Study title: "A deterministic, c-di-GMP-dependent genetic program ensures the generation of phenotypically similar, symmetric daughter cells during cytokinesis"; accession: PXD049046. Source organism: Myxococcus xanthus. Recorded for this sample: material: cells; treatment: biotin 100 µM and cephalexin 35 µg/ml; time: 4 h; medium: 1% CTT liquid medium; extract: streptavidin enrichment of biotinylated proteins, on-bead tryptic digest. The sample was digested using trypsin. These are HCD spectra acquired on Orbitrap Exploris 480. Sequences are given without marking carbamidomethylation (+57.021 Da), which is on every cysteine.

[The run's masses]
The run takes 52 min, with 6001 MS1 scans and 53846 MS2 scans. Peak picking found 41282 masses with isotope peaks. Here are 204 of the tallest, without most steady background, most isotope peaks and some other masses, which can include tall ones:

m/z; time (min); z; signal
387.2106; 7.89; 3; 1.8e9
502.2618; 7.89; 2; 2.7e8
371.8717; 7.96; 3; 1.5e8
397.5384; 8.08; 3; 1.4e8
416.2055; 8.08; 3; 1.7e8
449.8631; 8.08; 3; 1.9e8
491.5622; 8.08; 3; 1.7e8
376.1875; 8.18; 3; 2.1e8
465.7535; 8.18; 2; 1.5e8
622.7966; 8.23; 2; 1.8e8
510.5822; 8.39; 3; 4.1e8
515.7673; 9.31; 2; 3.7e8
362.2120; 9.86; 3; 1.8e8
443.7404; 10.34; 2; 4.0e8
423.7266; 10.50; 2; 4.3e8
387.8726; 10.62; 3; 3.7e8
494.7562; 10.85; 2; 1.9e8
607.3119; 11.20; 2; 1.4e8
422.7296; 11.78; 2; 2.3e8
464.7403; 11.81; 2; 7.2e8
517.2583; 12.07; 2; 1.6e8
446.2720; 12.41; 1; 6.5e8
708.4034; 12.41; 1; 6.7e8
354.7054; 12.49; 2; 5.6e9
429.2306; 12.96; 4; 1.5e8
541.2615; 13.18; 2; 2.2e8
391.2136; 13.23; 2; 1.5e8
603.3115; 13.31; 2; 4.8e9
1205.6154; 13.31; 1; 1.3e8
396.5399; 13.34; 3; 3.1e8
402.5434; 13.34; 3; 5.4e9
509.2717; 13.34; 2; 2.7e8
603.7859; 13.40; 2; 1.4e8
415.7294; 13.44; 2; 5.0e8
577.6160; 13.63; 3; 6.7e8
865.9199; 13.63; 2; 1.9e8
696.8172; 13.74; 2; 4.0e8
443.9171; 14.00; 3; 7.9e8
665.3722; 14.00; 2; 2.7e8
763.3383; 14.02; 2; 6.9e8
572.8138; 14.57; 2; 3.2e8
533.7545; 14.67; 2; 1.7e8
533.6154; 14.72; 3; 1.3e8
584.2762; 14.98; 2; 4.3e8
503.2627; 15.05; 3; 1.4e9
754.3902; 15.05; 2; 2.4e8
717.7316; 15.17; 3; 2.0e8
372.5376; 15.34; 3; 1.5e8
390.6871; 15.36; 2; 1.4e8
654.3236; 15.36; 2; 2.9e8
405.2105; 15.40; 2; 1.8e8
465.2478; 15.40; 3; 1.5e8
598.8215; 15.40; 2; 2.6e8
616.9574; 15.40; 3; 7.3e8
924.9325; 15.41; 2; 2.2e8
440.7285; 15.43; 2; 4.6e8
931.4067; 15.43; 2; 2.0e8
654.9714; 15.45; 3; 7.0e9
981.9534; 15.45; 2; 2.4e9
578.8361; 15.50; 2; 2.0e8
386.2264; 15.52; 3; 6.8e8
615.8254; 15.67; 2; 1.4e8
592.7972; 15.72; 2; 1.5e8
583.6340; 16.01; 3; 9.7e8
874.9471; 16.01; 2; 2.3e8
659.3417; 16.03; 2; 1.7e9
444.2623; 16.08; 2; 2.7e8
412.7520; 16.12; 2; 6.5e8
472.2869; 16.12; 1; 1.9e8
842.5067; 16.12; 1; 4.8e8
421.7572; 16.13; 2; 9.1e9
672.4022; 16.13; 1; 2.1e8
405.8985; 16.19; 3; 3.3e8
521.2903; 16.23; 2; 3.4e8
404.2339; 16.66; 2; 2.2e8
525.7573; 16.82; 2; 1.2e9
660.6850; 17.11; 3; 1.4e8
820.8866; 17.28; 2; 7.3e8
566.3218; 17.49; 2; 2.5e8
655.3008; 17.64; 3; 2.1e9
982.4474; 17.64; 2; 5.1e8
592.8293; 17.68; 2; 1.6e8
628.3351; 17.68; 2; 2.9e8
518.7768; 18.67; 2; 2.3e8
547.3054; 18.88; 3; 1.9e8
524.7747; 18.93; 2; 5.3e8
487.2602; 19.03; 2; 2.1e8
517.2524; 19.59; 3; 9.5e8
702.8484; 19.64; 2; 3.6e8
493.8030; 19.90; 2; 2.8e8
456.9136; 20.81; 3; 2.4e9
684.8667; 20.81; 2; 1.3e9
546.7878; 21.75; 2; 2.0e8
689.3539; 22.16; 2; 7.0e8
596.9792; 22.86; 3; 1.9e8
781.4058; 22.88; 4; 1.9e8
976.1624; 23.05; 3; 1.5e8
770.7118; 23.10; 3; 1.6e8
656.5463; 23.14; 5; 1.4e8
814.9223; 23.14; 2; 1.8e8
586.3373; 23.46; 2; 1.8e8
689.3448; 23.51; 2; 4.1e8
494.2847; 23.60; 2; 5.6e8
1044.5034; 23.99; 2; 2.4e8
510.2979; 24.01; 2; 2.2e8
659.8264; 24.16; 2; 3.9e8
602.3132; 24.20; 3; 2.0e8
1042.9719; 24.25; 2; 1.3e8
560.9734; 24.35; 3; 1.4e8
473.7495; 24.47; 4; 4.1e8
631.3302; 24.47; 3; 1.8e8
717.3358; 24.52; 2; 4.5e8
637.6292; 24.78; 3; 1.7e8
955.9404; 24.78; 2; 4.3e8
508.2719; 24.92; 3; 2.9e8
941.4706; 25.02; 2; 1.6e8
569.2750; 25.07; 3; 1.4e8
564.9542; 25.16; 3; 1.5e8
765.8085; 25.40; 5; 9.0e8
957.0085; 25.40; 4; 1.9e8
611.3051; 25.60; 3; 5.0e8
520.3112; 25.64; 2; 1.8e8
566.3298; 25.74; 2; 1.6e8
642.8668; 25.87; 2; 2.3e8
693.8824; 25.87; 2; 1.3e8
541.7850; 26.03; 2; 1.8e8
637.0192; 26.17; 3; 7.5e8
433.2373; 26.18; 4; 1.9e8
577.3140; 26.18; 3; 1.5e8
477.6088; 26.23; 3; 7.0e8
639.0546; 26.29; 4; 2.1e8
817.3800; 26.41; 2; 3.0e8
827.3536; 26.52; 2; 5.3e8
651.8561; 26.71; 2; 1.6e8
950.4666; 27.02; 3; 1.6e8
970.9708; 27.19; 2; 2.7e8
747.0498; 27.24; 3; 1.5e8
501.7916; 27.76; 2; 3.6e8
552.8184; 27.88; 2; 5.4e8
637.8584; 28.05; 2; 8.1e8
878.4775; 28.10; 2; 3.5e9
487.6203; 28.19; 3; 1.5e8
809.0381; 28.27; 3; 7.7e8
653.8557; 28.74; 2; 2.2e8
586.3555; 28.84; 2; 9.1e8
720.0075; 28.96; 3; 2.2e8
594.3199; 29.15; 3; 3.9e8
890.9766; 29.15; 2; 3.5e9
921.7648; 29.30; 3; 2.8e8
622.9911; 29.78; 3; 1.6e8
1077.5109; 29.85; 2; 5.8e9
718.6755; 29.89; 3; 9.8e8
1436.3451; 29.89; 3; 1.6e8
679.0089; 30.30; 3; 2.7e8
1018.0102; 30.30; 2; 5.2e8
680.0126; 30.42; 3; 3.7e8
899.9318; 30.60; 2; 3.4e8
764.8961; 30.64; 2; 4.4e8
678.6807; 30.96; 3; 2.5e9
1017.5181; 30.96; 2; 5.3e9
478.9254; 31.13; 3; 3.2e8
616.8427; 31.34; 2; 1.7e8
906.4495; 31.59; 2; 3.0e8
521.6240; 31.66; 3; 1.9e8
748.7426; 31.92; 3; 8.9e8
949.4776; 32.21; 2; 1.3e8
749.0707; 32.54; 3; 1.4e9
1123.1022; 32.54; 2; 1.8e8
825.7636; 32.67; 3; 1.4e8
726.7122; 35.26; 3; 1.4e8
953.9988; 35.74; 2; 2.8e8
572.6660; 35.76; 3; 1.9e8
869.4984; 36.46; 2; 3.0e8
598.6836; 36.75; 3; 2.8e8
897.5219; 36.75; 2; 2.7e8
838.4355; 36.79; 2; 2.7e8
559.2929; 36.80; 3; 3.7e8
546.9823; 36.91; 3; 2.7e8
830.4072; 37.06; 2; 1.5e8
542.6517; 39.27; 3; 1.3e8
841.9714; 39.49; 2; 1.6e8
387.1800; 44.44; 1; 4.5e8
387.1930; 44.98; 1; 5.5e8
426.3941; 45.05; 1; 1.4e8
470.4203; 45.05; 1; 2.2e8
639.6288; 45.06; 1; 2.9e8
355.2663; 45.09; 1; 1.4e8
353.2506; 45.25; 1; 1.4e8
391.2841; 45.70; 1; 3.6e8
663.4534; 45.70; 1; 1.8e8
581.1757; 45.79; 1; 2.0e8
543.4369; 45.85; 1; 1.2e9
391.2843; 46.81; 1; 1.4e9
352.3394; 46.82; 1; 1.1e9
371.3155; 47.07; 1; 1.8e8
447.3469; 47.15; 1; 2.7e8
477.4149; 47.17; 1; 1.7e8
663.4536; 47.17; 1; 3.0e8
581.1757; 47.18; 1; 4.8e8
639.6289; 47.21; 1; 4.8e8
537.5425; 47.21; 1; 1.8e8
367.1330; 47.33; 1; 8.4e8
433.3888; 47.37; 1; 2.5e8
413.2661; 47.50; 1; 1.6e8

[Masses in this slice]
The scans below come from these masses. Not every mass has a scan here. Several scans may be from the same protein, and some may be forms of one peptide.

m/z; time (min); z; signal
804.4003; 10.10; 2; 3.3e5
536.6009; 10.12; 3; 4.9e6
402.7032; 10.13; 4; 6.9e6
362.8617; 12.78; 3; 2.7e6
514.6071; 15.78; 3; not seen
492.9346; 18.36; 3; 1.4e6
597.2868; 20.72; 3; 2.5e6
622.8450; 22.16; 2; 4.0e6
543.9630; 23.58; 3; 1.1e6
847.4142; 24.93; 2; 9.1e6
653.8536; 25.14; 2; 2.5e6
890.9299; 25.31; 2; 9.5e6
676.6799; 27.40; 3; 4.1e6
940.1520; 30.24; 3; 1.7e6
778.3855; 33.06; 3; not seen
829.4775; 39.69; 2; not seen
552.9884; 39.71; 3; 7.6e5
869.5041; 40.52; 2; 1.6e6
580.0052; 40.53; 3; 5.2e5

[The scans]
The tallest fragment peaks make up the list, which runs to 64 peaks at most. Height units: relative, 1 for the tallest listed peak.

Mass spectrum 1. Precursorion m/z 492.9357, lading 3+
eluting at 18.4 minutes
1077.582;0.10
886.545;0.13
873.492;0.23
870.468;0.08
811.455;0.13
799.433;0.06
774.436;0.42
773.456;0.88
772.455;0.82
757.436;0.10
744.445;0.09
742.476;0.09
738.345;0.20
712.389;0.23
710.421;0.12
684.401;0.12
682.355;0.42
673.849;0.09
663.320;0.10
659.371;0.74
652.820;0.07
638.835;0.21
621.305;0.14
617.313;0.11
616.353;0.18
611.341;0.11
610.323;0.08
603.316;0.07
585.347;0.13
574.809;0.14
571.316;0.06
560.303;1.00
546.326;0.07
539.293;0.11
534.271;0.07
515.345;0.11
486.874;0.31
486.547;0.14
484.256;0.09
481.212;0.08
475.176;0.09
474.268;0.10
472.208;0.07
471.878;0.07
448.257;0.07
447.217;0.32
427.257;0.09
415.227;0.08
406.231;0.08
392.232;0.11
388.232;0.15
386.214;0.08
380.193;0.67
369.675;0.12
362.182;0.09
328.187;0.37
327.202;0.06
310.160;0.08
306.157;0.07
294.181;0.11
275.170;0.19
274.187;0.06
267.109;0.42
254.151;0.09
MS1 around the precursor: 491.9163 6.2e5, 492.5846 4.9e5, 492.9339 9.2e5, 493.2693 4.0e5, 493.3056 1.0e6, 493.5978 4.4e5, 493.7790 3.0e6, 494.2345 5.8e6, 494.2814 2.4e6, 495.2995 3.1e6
Fragment assignments:
m/z 616.35: y5+
m/z 744.45: y6+
m/z 873.49: y7+
m/z 1077.58: y9+
m/z 539.29: y9++
m/z 574.81: y10++
m/z 610.32: y11++
m/z 638.84: y12++
m/z 682.36: y13++
m/z 673.85: y13-NH3++
Assignment: ISGAAGFEKPCIVK (prob. 0.90)
Protein: Protein kinase (HNV28_28050, A0A7Y4IP25)
Another precursor seems to contribute: DVLVIGDGAK/2 at m/z 493.78, with y3+ 275.17, b3+ 328.19, b4+ 427.26, y5+ 447.22, y6+ 560.30, y7+ 659.37, b7+ 712.39, y8+ 772.46

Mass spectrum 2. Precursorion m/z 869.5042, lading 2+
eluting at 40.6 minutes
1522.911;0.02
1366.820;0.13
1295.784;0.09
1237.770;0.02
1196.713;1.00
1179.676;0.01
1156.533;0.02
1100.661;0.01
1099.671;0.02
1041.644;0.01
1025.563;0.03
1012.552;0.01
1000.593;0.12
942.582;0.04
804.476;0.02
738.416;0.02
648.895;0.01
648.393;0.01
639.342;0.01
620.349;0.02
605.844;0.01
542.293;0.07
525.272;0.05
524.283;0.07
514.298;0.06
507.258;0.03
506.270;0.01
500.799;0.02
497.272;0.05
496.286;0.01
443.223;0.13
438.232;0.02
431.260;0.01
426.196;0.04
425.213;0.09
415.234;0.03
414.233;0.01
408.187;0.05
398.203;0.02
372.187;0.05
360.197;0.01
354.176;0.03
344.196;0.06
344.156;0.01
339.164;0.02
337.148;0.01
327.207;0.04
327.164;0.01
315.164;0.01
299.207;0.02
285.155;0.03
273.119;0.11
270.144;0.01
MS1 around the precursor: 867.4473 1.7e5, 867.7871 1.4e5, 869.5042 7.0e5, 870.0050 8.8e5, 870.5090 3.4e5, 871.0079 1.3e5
Fragment assignments:
m/z 360.20: y3+
m/z 620.35: y5+
m/z 804.48: y7+
m/z 1000.59: y9+
m/z 500.80: y9++
m/z 1099.67: y10+
m/z 1196.71: y11+
m/z 1295.78: y12+
m/z 648.39: y12++
m/z 1366.82: y13+
m/z 1522.91: y15+
m/z 273.12: b3+
m/z 372.19: b4+
m/z 443.22: b5+
m/z 542.29: b6+
m/z 639.34: b7+
m/z 738.42: b8+
m/z 1179.68: y11-NH3+
m/z 354.18: b4-H2O+
m/z 425.21: b5-H2O+
m/z 426.20: b5-NH3+
m/z 524.28: b6-H2O+
m/z 525.27: b6-NH3+
m/z 514.30: a6+
m/z 285.16: internal QGV
m/z 648.90: y12++ isotope
Assignment: SQGVAVPVPVALFLGQR (prob. 0.99)
Protein: Protein kinase (HNV28_28050, A0A7Y4IP25)

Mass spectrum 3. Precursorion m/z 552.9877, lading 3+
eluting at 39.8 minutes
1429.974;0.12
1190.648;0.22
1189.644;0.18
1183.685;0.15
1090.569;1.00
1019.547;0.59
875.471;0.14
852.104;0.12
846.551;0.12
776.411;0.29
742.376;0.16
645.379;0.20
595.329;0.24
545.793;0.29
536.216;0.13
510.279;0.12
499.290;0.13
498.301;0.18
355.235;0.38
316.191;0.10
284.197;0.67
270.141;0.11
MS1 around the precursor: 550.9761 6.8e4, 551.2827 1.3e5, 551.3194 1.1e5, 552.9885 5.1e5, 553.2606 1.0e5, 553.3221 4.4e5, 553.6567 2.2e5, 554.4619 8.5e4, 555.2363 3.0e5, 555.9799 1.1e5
Fragment assignments:
m/z 498.30: y4+
m/z 645.38: y5+
m/z 776.41: y6+
m/z 875.47: y7+
m/z 1019.55: y9+
m/z 510.28: y9++
m/z 1090.57: y10+
m/z 545.79: y10++
m/z 1189.64: y11+
m/z 595.33: y11++
m/z 284.20: b3+
m/z 355.24: b4+
m/z 1190.65: y11+ isotope
Assignment: LAVALVAGSVMFHLTK (prob. 0.99)
Protein: DUF1751 domain-containing protein (HNV28_09180, A0A7Y4IG25)

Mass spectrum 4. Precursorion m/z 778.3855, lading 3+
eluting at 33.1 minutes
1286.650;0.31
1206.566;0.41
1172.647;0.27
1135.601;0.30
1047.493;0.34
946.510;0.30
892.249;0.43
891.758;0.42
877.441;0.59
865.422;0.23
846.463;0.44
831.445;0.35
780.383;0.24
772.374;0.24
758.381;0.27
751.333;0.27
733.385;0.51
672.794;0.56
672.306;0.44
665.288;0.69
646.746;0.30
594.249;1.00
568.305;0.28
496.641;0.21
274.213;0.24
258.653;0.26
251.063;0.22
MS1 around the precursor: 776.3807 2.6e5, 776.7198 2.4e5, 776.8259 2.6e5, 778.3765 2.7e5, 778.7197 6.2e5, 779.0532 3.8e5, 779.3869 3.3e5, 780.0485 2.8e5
Fragment assignments:
m/z 594.25: y5+
m/z 665.29: y6+
m/z 877.44: y8+
m/z 1047.49: b10+
m/z 772.37: precursor-H2O+++
Assignment: GTCTLVSNDVPAAGLVLAGCAMR (prob. 0.60); other (prob. 0.40)
Protein: Lipoprotein (BHS09_36840, A0AAE6KW18), if the peptide is right

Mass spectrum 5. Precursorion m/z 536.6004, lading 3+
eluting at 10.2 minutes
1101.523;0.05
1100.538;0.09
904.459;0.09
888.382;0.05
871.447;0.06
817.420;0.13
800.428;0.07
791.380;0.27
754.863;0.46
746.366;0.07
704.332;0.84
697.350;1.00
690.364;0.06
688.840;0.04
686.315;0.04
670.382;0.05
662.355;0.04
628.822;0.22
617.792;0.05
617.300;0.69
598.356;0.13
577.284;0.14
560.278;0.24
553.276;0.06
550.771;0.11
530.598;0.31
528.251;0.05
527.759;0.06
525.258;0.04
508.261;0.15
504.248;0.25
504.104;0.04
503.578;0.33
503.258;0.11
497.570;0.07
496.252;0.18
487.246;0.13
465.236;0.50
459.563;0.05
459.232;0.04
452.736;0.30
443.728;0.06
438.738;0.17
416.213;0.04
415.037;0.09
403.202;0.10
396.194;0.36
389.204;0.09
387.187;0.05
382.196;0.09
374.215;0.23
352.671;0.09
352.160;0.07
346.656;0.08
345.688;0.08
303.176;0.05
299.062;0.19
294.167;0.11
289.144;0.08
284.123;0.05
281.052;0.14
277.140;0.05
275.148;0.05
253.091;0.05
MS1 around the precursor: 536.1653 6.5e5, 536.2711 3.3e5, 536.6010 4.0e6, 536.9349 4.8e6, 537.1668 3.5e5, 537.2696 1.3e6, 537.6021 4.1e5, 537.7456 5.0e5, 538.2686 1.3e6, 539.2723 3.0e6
Fragment assignments:
m/z 303.18: y2+
m/z 374.22: y3+
m/z 503.26: y4+
m/z 560.28: y5+
m/z 617.30: y6+
m/z 704.33: y7+
m/z 352.67: y7++
m/z 817.42: y8+
m/z 1100.54: y11+
m/z 550.77: y11++
m/z 628.82: y12++
m/z 697.35: y13++
m/z 465.24: y13+++
m/z 754.86: y14++
m/z 503.58: y14+++
m/z 352.16: b3+
m/z 508.26: b4+
m/z 791.38: b7+
m/z 396.19: b7++
m/z 904.46: b8+
m/z 452.74: b8++
m/z 496.25: b9++
m/z 553.28: b11++
m/z 617.79: b12++
m/z 686.32: y7-H2O+
m/z 688.84: y13-NH3++
m/z 387.19: b7-H2O++
m/z 443.73: b8-H2O++
m/z 487.25: b9-H2O++
m/z 530.60: precursor-H2O+++
m/z 253.09: internal DH
m/z 284.12: internal PGE
m/z 294.17: internal HR
Assignment: VDHRPGELSGGEAQR (prob. 0.99)
Protein: Lipoprotein-releasing system ATP-binding protein LolD (lolD, Q1D382)

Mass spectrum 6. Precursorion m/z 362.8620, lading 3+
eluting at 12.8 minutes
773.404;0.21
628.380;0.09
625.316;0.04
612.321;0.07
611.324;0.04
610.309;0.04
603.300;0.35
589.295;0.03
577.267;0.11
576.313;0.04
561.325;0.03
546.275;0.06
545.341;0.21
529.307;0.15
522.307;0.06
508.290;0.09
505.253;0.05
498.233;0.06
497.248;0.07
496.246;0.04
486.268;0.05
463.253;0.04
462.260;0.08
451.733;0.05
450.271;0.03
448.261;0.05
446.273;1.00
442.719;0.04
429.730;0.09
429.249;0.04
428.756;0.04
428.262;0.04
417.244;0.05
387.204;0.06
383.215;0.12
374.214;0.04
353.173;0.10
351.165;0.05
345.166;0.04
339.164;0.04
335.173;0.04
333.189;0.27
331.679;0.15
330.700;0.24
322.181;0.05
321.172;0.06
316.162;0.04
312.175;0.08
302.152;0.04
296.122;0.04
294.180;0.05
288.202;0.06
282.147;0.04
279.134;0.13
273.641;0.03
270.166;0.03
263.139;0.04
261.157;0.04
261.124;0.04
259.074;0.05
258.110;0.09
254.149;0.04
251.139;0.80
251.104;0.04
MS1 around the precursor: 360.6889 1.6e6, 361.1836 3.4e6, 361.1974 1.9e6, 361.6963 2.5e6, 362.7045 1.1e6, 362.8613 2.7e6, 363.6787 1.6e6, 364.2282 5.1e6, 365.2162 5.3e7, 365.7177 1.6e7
Fragment assignments:
m/z 312.18: y2+
m/z 383.22: y3+
m/z 546.28: y4+
m/z 273.64: y4++
m/z 603.30: y5+
m/z 302.15: y5++
m/z 773.40: y7+
m/z 387.20: y7++
m/z 451.73: y8++
m/z 442.72: y8-H2O++
Assignment: IAEGLGYAHR (prob. 0.99)
Protein: Protein kinase (HNV28_28050, A0A7Y4IP25)

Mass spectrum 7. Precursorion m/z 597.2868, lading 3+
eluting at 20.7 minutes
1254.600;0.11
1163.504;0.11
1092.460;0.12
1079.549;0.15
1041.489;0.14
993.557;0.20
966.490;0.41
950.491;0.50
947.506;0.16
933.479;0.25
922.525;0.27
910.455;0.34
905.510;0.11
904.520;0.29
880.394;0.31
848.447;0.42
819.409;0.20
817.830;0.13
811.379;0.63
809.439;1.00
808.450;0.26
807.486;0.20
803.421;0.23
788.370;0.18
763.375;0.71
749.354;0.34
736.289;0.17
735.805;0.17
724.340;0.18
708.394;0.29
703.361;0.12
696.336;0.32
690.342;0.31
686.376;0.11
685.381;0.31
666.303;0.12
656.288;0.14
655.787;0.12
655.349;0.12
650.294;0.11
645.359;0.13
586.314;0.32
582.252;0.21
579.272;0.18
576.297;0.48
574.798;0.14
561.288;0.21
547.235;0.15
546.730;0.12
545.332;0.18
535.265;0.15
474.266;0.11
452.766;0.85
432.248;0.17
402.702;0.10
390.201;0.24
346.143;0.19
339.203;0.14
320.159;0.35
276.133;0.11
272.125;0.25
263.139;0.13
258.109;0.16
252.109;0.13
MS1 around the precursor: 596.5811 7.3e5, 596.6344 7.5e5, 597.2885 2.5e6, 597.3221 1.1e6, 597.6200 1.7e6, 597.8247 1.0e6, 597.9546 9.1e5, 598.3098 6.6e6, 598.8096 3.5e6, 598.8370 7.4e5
Fragment assignments:
m/z 432.25: y4+
m/z 561.29: y5+
m/z 724.34: y6+
m/z 811.38: y7+
m/z 910.46: y8+
m/z 1041.49: y9+
m/z 1254.60: y11+
m/z 696.34: y12++
m/z 788.37: y14++
m/z 650.29: b6+
m/z 749.35: b7+
m/z 880.39: b8+
Assignment: DVSPHNVMVSYEGEVK (prob. 0.99)
Protein: Protein kinase (HNV28_28050, A0A7Y4IP25)

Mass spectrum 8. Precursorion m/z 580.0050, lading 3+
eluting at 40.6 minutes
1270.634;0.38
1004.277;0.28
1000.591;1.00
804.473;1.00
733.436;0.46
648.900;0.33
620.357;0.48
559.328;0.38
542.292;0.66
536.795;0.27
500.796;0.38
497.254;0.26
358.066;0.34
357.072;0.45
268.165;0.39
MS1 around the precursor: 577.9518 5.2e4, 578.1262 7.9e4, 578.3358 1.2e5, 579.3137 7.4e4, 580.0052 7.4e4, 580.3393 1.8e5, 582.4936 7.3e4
Same neutral mass as scan 2, at another charge and at about the same time. Shared peaks include scan 2's b6+, y5+, y7+, y9+ and y9++.
Fragment assignments:
m/z 620.36: y5+
m/z 733.44: y6+
m/z 804.47: y7+
m/z 1000.59: y9+
m/z 500.80: y9++
m/z 542.29: b6+
m/z 268.17: internal AVP
Assignment: SQGVAVPVPVALFLGQR (prob. 0.90)
Protein: Protein kinase (HNV28_28050, A0A7Y4IP25)

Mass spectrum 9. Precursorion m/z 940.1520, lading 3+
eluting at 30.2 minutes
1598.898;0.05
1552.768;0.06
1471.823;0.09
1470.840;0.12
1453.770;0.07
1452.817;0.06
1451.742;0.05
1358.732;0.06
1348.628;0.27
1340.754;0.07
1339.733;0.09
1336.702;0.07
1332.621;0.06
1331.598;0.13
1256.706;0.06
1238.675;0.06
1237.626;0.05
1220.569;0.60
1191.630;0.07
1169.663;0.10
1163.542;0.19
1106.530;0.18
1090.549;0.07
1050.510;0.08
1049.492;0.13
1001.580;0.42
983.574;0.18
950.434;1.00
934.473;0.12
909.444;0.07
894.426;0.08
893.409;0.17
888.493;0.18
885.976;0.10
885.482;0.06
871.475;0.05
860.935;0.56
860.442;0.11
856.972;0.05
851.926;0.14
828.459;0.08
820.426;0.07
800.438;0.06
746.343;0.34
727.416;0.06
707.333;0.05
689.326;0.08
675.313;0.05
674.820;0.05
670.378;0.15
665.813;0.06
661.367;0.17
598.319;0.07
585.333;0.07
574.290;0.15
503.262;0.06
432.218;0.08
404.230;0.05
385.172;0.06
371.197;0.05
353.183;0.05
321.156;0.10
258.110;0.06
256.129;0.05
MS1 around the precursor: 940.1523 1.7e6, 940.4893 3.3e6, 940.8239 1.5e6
Fragment assignments:
m/z 432.22: y3+
m/z 503.26: y4+
m/z 574.29: y5+
m/z 689.33: y6+
m/z 746.34: y7+
m/z 893.41: y8+
m/z 950.43: y9+
m/z 1049.49: y10+
m/z 1106.53: y11+
m/z 1163.54: y12+
m/z 1220.57: y13+
m/z 1348.63: y14+
m/z 674.82: y14++
m/z 909.44: y19++
m/z 258.11: b2+
m/z 371.20: b3+
m/z 888.49: b8+
m/z 1001.58: b9+
m/z 1169.66: b11+
m/z 585.33: b11++
m/z 1256.71: b12+
m/z 1470.84: b14+
m/z 1598.90: b15+
m/z 828.46: b16++
m/z 856.97: b17++
m/z 885.48: b18++
m/z 1331.60: y14-NH3+
m/z 665.81: y14-H2O++
m/z 851.93: y18-H2O++
m/z 1336.70: y27-NH3++
m/z 353.18: b3-H2O+
m/z 871.48: b8-NH3+
m/z 983.57: b9-H2O+
m/z 1238.68: b12-H2O+
m/z 1339.73: b13-H2O+
m/z 670.38: b13-H2O++
m/z 1452.82: b14-H2O+
m/z 727.42: b14-NH3++
m/z 934.47: precursor-NH3+++
m/z 256.13: internal PAS
m/z 598.32: internal PASTLQ
m/z 885.98: b18++ isotope
Assignment: EQLAPHLVLPASTLQGGGVGFGDAAQER (prob. 0.99)
Protein: Zinc ribbon domain-containing protein (MXAN_1984, Q1DAV4)

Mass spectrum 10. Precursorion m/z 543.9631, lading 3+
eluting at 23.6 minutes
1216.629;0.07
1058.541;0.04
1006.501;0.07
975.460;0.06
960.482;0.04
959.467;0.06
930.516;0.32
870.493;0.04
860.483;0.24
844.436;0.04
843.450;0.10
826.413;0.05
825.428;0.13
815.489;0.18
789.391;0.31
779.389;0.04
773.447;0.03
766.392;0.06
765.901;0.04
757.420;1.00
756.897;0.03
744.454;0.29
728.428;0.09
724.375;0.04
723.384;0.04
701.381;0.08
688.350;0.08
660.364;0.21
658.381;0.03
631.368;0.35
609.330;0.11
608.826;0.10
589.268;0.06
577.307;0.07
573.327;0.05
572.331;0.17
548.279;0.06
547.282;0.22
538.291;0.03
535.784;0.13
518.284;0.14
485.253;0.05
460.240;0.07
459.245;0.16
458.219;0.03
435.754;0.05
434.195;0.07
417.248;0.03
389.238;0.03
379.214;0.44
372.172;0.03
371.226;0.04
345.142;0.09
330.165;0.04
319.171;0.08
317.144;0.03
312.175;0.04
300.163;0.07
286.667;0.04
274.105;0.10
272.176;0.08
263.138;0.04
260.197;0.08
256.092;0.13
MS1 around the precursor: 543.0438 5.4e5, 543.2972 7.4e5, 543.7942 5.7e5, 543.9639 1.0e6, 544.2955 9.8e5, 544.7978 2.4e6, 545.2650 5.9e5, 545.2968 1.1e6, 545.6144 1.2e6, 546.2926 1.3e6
Fragment assignments:
m/z 312.18: y2+
m/z 459.25: y3+
m/z 572.33: y4+
m/z 286.67: y4++
m/z 728.43: y6+
m/z 843.45: y7+
m/z 1006.50: y8+
m/z 1216.63: y10+
m/z 608.83: y10++
m/z 701.38: y12++
m/z 765.90: y13++
m/z 959.47: b9+
m/z 1058.54: b10+
m/z 825.43: y7-H2O+
m/z 826.41: y7-NH3+
m/z 756.90: y13-H2O++
m/z 577.31: b11-H2O++
m/z 538.29: precursor-NH3+++
m/z 609.33: y10++ isotope
Assignment: VEGKPLYDGVIFHR (prob. 0.99)
Protein: Peptidyl-prolyl cis-trans isomerase (HNV28_13930, A0A7Y4MRC8)
Another precursor seems to contribute: TDIPLLDSGR/2 at m/z 543.79, with y3+ 319.17, b3+ 330.17, y4+ 434.20, y5+ 547.28, y6+ 660.36, y8+ 870.49

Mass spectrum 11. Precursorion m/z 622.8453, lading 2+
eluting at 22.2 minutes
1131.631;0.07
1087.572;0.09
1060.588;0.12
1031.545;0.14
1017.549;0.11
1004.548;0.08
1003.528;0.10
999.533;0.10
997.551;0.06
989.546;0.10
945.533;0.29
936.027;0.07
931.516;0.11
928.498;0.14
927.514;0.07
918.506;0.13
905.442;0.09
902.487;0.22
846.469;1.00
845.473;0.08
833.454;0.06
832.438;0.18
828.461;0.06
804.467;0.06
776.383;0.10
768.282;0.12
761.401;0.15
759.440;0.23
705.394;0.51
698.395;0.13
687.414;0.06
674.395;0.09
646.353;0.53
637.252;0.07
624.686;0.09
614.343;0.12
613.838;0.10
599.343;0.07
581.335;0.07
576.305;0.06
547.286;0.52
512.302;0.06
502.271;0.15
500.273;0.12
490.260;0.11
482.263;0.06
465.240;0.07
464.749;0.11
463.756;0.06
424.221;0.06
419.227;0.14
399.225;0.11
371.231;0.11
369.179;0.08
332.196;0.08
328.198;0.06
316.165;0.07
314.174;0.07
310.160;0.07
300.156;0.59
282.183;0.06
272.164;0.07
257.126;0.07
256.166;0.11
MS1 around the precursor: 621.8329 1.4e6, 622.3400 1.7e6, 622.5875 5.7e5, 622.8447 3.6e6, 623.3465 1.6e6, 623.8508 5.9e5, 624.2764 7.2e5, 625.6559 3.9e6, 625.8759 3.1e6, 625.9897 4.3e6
Fragment assignments:
m/z 332.20: y4+
m/z 419.23: y5+
m/z 490.26: y6+
m/z 547.29: y7+
m/z 646.35: y8+
m/z 759.44: y9+
m/z 846.47: y10+
m/z 945.53: y11+
m/z 300.16: b3+
m/z 399.23: b4+
m/z 599.34: b6+
m/z 828.46: y10-H2O+
m/z 581.34: b6-H2O+
m/z 272.16: a3+
m/z 371.23: a4+
m/z 613.84: precursor-H2O++
m/z 614.34: precursor-NH3++
Assignment: GELVSLVGASGAGK (prob. 0.99)
Protein: Lipoprotein-releasing system ATP-binding protein LolD (lolD, Q1D382)
Another precursor seems to contribute: IAAANVPAFVSGK/2 at m/z 622.85, with b3+ 256.17, y7+ 705.39, y8+ 804.47, y9+ 918.51, y10+ 989.55, y11+ 1060.59

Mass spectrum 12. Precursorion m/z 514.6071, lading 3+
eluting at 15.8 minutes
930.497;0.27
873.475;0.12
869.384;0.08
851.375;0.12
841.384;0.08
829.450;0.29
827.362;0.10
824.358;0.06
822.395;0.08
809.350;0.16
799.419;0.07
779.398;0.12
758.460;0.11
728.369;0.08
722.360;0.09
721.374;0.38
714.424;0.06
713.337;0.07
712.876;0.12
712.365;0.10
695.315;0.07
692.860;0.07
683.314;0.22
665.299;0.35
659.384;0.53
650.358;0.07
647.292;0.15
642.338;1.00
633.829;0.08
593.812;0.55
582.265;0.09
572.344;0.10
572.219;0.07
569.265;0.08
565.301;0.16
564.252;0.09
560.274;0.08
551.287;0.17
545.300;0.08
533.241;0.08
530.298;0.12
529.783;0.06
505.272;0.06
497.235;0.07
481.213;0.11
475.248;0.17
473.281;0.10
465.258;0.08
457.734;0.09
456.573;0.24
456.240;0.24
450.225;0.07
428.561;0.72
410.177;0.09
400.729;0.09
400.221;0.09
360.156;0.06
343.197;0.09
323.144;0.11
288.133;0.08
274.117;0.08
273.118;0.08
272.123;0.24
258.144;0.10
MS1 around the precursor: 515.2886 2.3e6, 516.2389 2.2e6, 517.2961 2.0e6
Fragment assignments:
m/z 465.26: y7++
m/z 529.78: y8++
m/z 565.30: y9++
m/z 593.81: y10++
m/z 642.34: y11++
m/z 428.56: y11+++
m/z 692.86: y12++
m/z 721.37: y13++
m/z 258.14: b3+
m/z 633.83: y11-NH3++
m/z 712.37: y13-H2O++
Assignment: VGTPGAELQEDRLR with an M+1 precursor (prob. 0.99)
Protein: NADH dehydrogenase (BHS09_05550, A0AAE6FWM2)

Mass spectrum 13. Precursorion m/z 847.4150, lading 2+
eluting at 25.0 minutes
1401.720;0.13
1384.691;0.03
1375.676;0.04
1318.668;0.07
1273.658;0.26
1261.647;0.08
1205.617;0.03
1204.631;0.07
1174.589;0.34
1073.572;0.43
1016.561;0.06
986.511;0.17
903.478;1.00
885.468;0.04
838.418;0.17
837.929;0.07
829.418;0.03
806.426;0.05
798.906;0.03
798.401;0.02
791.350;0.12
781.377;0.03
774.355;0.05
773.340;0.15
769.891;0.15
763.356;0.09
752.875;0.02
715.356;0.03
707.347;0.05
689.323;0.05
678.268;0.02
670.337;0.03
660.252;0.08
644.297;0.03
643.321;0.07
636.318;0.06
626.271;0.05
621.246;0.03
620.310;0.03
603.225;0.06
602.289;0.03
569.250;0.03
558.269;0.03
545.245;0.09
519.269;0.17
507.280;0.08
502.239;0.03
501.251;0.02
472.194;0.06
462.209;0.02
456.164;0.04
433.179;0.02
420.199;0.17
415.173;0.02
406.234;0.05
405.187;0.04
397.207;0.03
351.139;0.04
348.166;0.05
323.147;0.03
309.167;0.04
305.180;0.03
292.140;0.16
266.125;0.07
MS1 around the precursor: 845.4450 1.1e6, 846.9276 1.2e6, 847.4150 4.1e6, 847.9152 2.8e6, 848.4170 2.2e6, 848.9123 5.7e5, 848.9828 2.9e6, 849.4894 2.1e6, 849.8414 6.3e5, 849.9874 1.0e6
Fragment assignments:
m/z 305.18: y3+
m/z 406.23: y4+
m/z 507.28: y5+
m/z 636.32: y6+
m/z 806.43: y8+
m/z 903.48: y9+
m/z 1016.56: y10+
m/z 1073.57: y11+
m/z 1204.63: y12+
m/z 1261.65: y13+
m/z 1318.67: y14+
m/z 1375.68: y15+
m/z 433.18: b6+
m/z 621.25: b8+
m/z 678.27: b9+
m/z 791.35: b10+
m/z 885.47: y9-H2O+
m/z 415.17: b6-H2O+
m/z 472.19: b7-H2O+
m/z 603.23: b8-H2O+
m/z 660.25: b9-H2O+
m/z 773.34: b10-H2O+
m/z 405.19: a6+
m/z 763.36: a10+
m/z 838.42: precursor-H2O++
m/z 397.21: internal PGLE
Assignment: FGGGGGGMGLPGLETTASK (prob. 0.99)
Protein: DUF1751 domain-containing protein (HNV28_09180, A0A7Y4IG25)

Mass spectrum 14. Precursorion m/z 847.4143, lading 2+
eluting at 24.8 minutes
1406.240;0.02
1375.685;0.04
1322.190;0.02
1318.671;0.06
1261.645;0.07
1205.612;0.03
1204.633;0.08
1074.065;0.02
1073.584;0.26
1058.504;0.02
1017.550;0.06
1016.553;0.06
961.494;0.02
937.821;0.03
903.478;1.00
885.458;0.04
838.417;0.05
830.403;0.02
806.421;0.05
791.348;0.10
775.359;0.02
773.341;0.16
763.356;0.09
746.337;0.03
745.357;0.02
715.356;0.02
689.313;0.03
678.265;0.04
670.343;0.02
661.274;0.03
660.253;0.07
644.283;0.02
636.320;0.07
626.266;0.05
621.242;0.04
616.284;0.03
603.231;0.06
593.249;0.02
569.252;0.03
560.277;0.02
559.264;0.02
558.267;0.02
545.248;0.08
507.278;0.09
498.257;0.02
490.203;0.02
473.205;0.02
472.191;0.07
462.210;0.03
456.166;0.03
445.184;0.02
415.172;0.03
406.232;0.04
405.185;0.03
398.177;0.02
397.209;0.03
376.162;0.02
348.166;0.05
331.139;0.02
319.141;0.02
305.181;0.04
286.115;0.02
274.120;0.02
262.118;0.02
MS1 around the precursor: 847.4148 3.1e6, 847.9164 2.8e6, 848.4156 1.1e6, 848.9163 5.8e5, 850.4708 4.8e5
Same precursor as scan 13 and at about the same time. Recurring here: scan 13's y8+, y9+, y10+, y11+, y12+, y13+, y14+ and y15+.
Fragment assignments:
m/z 305.18: y3+
m/z 406.23: y4+
m/z 507.28: y5+
m/z 636.32: y6+
m/z 806.42: y8+
m/z 903.48: y9+
m/z 1016.55: y10+
m/z 1073.58: y11+
m/z 1204.63: y12+
m/z 1261.65: y13+
m/z 1318.67: y14+
m/z 1375.69: y15+
m/z 745.36: y17++
m/z 262.12: b3+
m/z 319.14: b4+
m/z 376.16: b5+
m/z 490.20: b7+
m/z 621.24: b8+
m/z 678.27: b9+
m/z 791.35: b10+
m/z 1058.50: b13+
m/z 885.46: y9-H2O+
m/z 415.17: b6-H2O+
m/z 472.19: b7-H2O+
m/z 603.23: b8-H2O+
m/z 660.25: b9-H2O+
m/z 773.34: b10-H2O+
m/z 348.17: a5+
m/z 462.21: a7+
m/z 593.25: a8+
m/z 763.36: a10+
m/z 838.42: precursor-H2O++
m/z 397.21: internal PGLE
m/z 498.26: internal PGLET
m/z 1017.55: y10+ isotope
Assignment: FGGGGGGMGLPGLETTASK (prob. 0.99)
Protein: DUF1751 domain-containing protein (HNV28_09180, A0A7Y4IG25)

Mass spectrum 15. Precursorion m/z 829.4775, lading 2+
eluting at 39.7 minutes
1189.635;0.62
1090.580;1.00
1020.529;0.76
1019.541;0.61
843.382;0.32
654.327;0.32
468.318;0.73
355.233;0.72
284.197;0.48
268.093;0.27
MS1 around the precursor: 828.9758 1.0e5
Fragment assignments:
m/z 1019.54: y9+
m/z 1090.58: y10+
m/z 1189.64: y11+
m/z 284.20: b3+
m/z 355.23: b4+
m/z 468.32: b5+
Assignment: LAVALVAGSVMFHLTK with an M+1 precursor (prob. 0.90)
Protein: DUF1751 domain-containing protein (HNV28_09180, A0A7Y4IG25)

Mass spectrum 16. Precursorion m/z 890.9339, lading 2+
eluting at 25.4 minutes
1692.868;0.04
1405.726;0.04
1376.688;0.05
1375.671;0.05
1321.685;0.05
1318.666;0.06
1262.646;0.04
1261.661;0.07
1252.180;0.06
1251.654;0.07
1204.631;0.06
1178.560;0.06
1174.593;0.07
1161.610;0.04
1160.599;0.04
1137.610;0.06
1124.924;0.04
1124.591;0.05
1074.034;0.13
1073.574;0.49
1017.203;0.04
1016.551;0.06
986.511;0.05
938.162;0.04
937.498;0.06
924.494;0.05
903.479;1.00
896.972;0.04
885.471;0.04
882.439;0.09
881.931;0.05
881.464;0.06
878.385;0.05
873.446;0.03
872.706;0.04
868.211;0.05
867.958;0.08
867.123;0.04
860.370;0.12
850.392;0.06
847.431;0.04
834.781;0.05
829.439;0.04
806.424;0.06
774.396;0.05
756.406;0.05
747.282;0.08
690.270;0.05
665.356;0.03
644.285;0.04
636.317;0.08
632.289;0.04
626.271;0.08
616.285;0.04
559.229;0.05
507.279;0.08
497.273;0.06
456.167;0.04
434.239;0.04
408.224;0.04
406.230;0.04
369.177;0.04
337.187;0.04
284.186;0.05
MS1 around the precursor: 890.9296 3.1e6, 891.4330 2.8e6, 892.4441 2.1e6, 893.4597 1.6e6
Against scan 13, the neutral mass is about 87.04 Da heavier. The peaks in common include that scan's y8+, y9+, y10+, y11+, y12+, y13+, y14+ and y15+. Moved by the same mass: scan 13's b10+ to 878.39 (b11+ here).
Fragment assignments:
m/z 406.23: y4+
m/z 507.28: y5+
m/z 636.32: y6+
m/z 806.42: y8+
m/z 903.48: y9+
m/z 1016.55: y10+
m/z 1073.57: y11+
m/z 1204.63: y12+
m/z 1261.66: y13+
m/z 1318.67: y14+
m/z 1375.67: y15+
m/z 878.39: b11+
m/z 885.47: y9-H2O+
m/z 559.23: b8-H2O+
m/z 690.27: b9-H2O+
m/z 747.28: b10-H2O+
m/z 860.37: b11-H2O+
m/z 850.39: a11+
m/z 881.93: precursor-H2O++
m/z 882.44: precursor-H2O++ isotope
Assignment: SFGGGGGGMGLPGLETTASK (prob. 0.99)
Protein: DUF1751 domain-containing protein (HNV28_09180, A0A7Y4IG25)

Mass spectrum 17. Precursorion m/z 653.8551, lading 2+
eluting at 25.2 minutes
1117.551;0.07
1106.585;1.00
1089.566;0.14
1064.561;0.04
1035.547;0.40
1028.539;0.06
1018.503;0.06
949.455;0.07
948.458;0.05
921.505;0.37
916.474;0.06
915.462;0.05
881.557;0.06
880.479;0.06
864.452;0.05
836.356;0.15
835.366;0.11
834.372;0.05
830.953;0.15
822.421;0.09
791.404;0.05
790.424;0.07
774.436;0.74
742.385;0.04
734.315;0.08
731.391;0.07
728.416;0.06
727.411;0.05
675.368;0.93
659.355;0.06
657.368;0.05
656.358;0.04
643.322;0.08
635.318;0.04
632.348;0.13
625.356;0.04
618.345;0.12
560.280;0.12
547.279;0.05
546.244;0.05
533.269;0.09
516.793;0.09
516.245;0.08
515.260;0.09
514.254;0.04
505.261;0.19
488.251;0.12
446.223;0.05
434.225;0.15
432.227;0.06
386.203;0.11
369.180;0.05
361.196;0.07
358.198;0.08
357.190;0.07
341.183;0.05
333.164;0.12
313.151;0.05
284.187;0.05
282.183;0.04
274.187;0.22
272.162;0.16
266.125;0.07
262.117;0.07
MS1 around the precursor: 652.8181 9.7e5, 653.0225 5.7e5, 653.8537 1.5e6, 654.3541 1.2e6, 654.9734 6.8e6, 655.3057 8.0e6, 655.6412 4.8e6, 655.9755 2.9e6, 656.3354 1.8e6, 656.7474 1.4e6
Fragment assignments:
m/z 434.23: y4+
m/z 505.26: y5+
m/z 618.35: y6+
m/z 675.37: y7+
m/z 774.44: y8+
m/z 921.51: y9+
m/z 1035.55: y10+
m/z 1106.59: y11+
m/z 272.16: b3+
m/z 386.20: b4+
m/z 533.27: b5+
m/z 1089.57: y11-NH3+
m/z 369.18: b4-NH3+
m/z 515.26: b5-H2O+
m/z 516.25: b5-NH3+
m/z 262.12: internal NF
m/z 432.23: internal VANF
Assignment: TVANFVGLATGEK (prob. 0.99)
Protein: Peptidyl-prolyl cis-trans isomerase (HNV28_13930, A0A7Y4MRC8)

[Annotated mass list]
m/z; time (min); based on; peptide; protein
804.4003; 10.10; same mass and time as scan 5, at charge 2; VDHRPGELSGGEAQR; lolD
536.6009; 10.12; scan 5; VDHRPGELSGGEAQR; lolD
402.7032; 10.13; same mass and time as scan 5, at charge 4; VDHRPGELSGGEAQR; lolD
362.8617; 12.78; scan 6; IAEGLGYAHR; Protein kinase (A0A7Y4IP25)
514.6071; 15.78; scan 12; VGTPGAELQEDRLR with an M+1 precursor; NADH dehydrogenase (A0AAE6FWM2)
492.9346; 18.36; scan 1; ISGAAGFEKPCIVK; Protein kinase (A0A7Y4IP25)
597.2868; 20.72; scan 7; DVSPHNVMVSYEGEVK; Protein kinase (A0A7Y4IP25)
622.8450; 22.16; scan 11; GELVSLVGASGAGK; lolD
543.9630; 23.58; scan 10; VEGKPLYDGVIFHR; Peptidyl-prolyl cis-trans isomerase (A0A7Y4MRC8)
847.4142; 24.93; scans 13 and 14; FGGGGGGMGLPGLETTASK; DUF1751 domain-containing protein (A0A7Y4IG25)
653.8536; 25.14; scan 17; TVANFVGLATGEK; Peptidyl-prolyl cis-trans isomerase (A0A7Y4MRC8)
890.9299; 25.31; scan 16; SFGGGGGGMGLPGLETTASK; DUF1751 domain-containing protein (A0A7Y4IG25)
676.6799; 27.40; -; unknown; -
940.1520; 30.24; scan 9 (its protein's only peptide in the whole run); EQLAPHLVLPASTLQGGGVGFGDAAQER; Zinc ribbon domain-containing protein (Q1DAV4) (rests on one peptide)
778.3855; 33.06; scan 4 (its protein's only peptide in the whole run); GTCTLVSNDVPAAGLVLAGCAMR (uncertain); Lipoprotein (A0AAE6KW18), if the peptide is right (rests on one peptide)
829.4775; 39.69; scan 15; LAVALVAGSVMFHLTK with an M+1 precursor; DUF1751 domain-containing protein (A0A7Y4IG25)
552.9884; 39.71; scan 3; LAVALVAGSVMFHLTK; DUF1751 domain-containing protein (A0A7Y4IG25)
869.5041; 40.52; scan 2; SQGVAVPVPVALFLGQR; Protein kinase (A0A7Y4IP25)
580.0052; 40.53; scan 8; SQGVAVPVPVALFLGQR; Protein kinase (A0A7Y4IP25)

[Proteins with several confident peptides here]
- Scans 1, 2, 6, 7 and 8: 4 peptides of Protein kinase (HNV28_28050, A0A7Y4IP25). These scans cover residues 34-47, 112-138 and 153-168 of its 775 residues.
- Scans 3, 13, 14, 15 and 16: 3 peptides of DUF1751 domain-containing protein (HNV28_09180, A0A7Y4IG25). These scans cover residues 6-41 of its 242 residues.
- Scans 5 and 11: 2 peptides of Lipoprotein-releasing system ATP-binding protein LolD (lolD, Q1D382). These scans cover residues 33-46 and 137-151 of its 224 residues.
- Scans 10 and 17: 2 peptides of Peptidyl-prolyl cis-trans isomerase (HNV28_13930, A0A7Y4MRC8). These scans cover residues 96-108 and 119-132 of its 248 residues.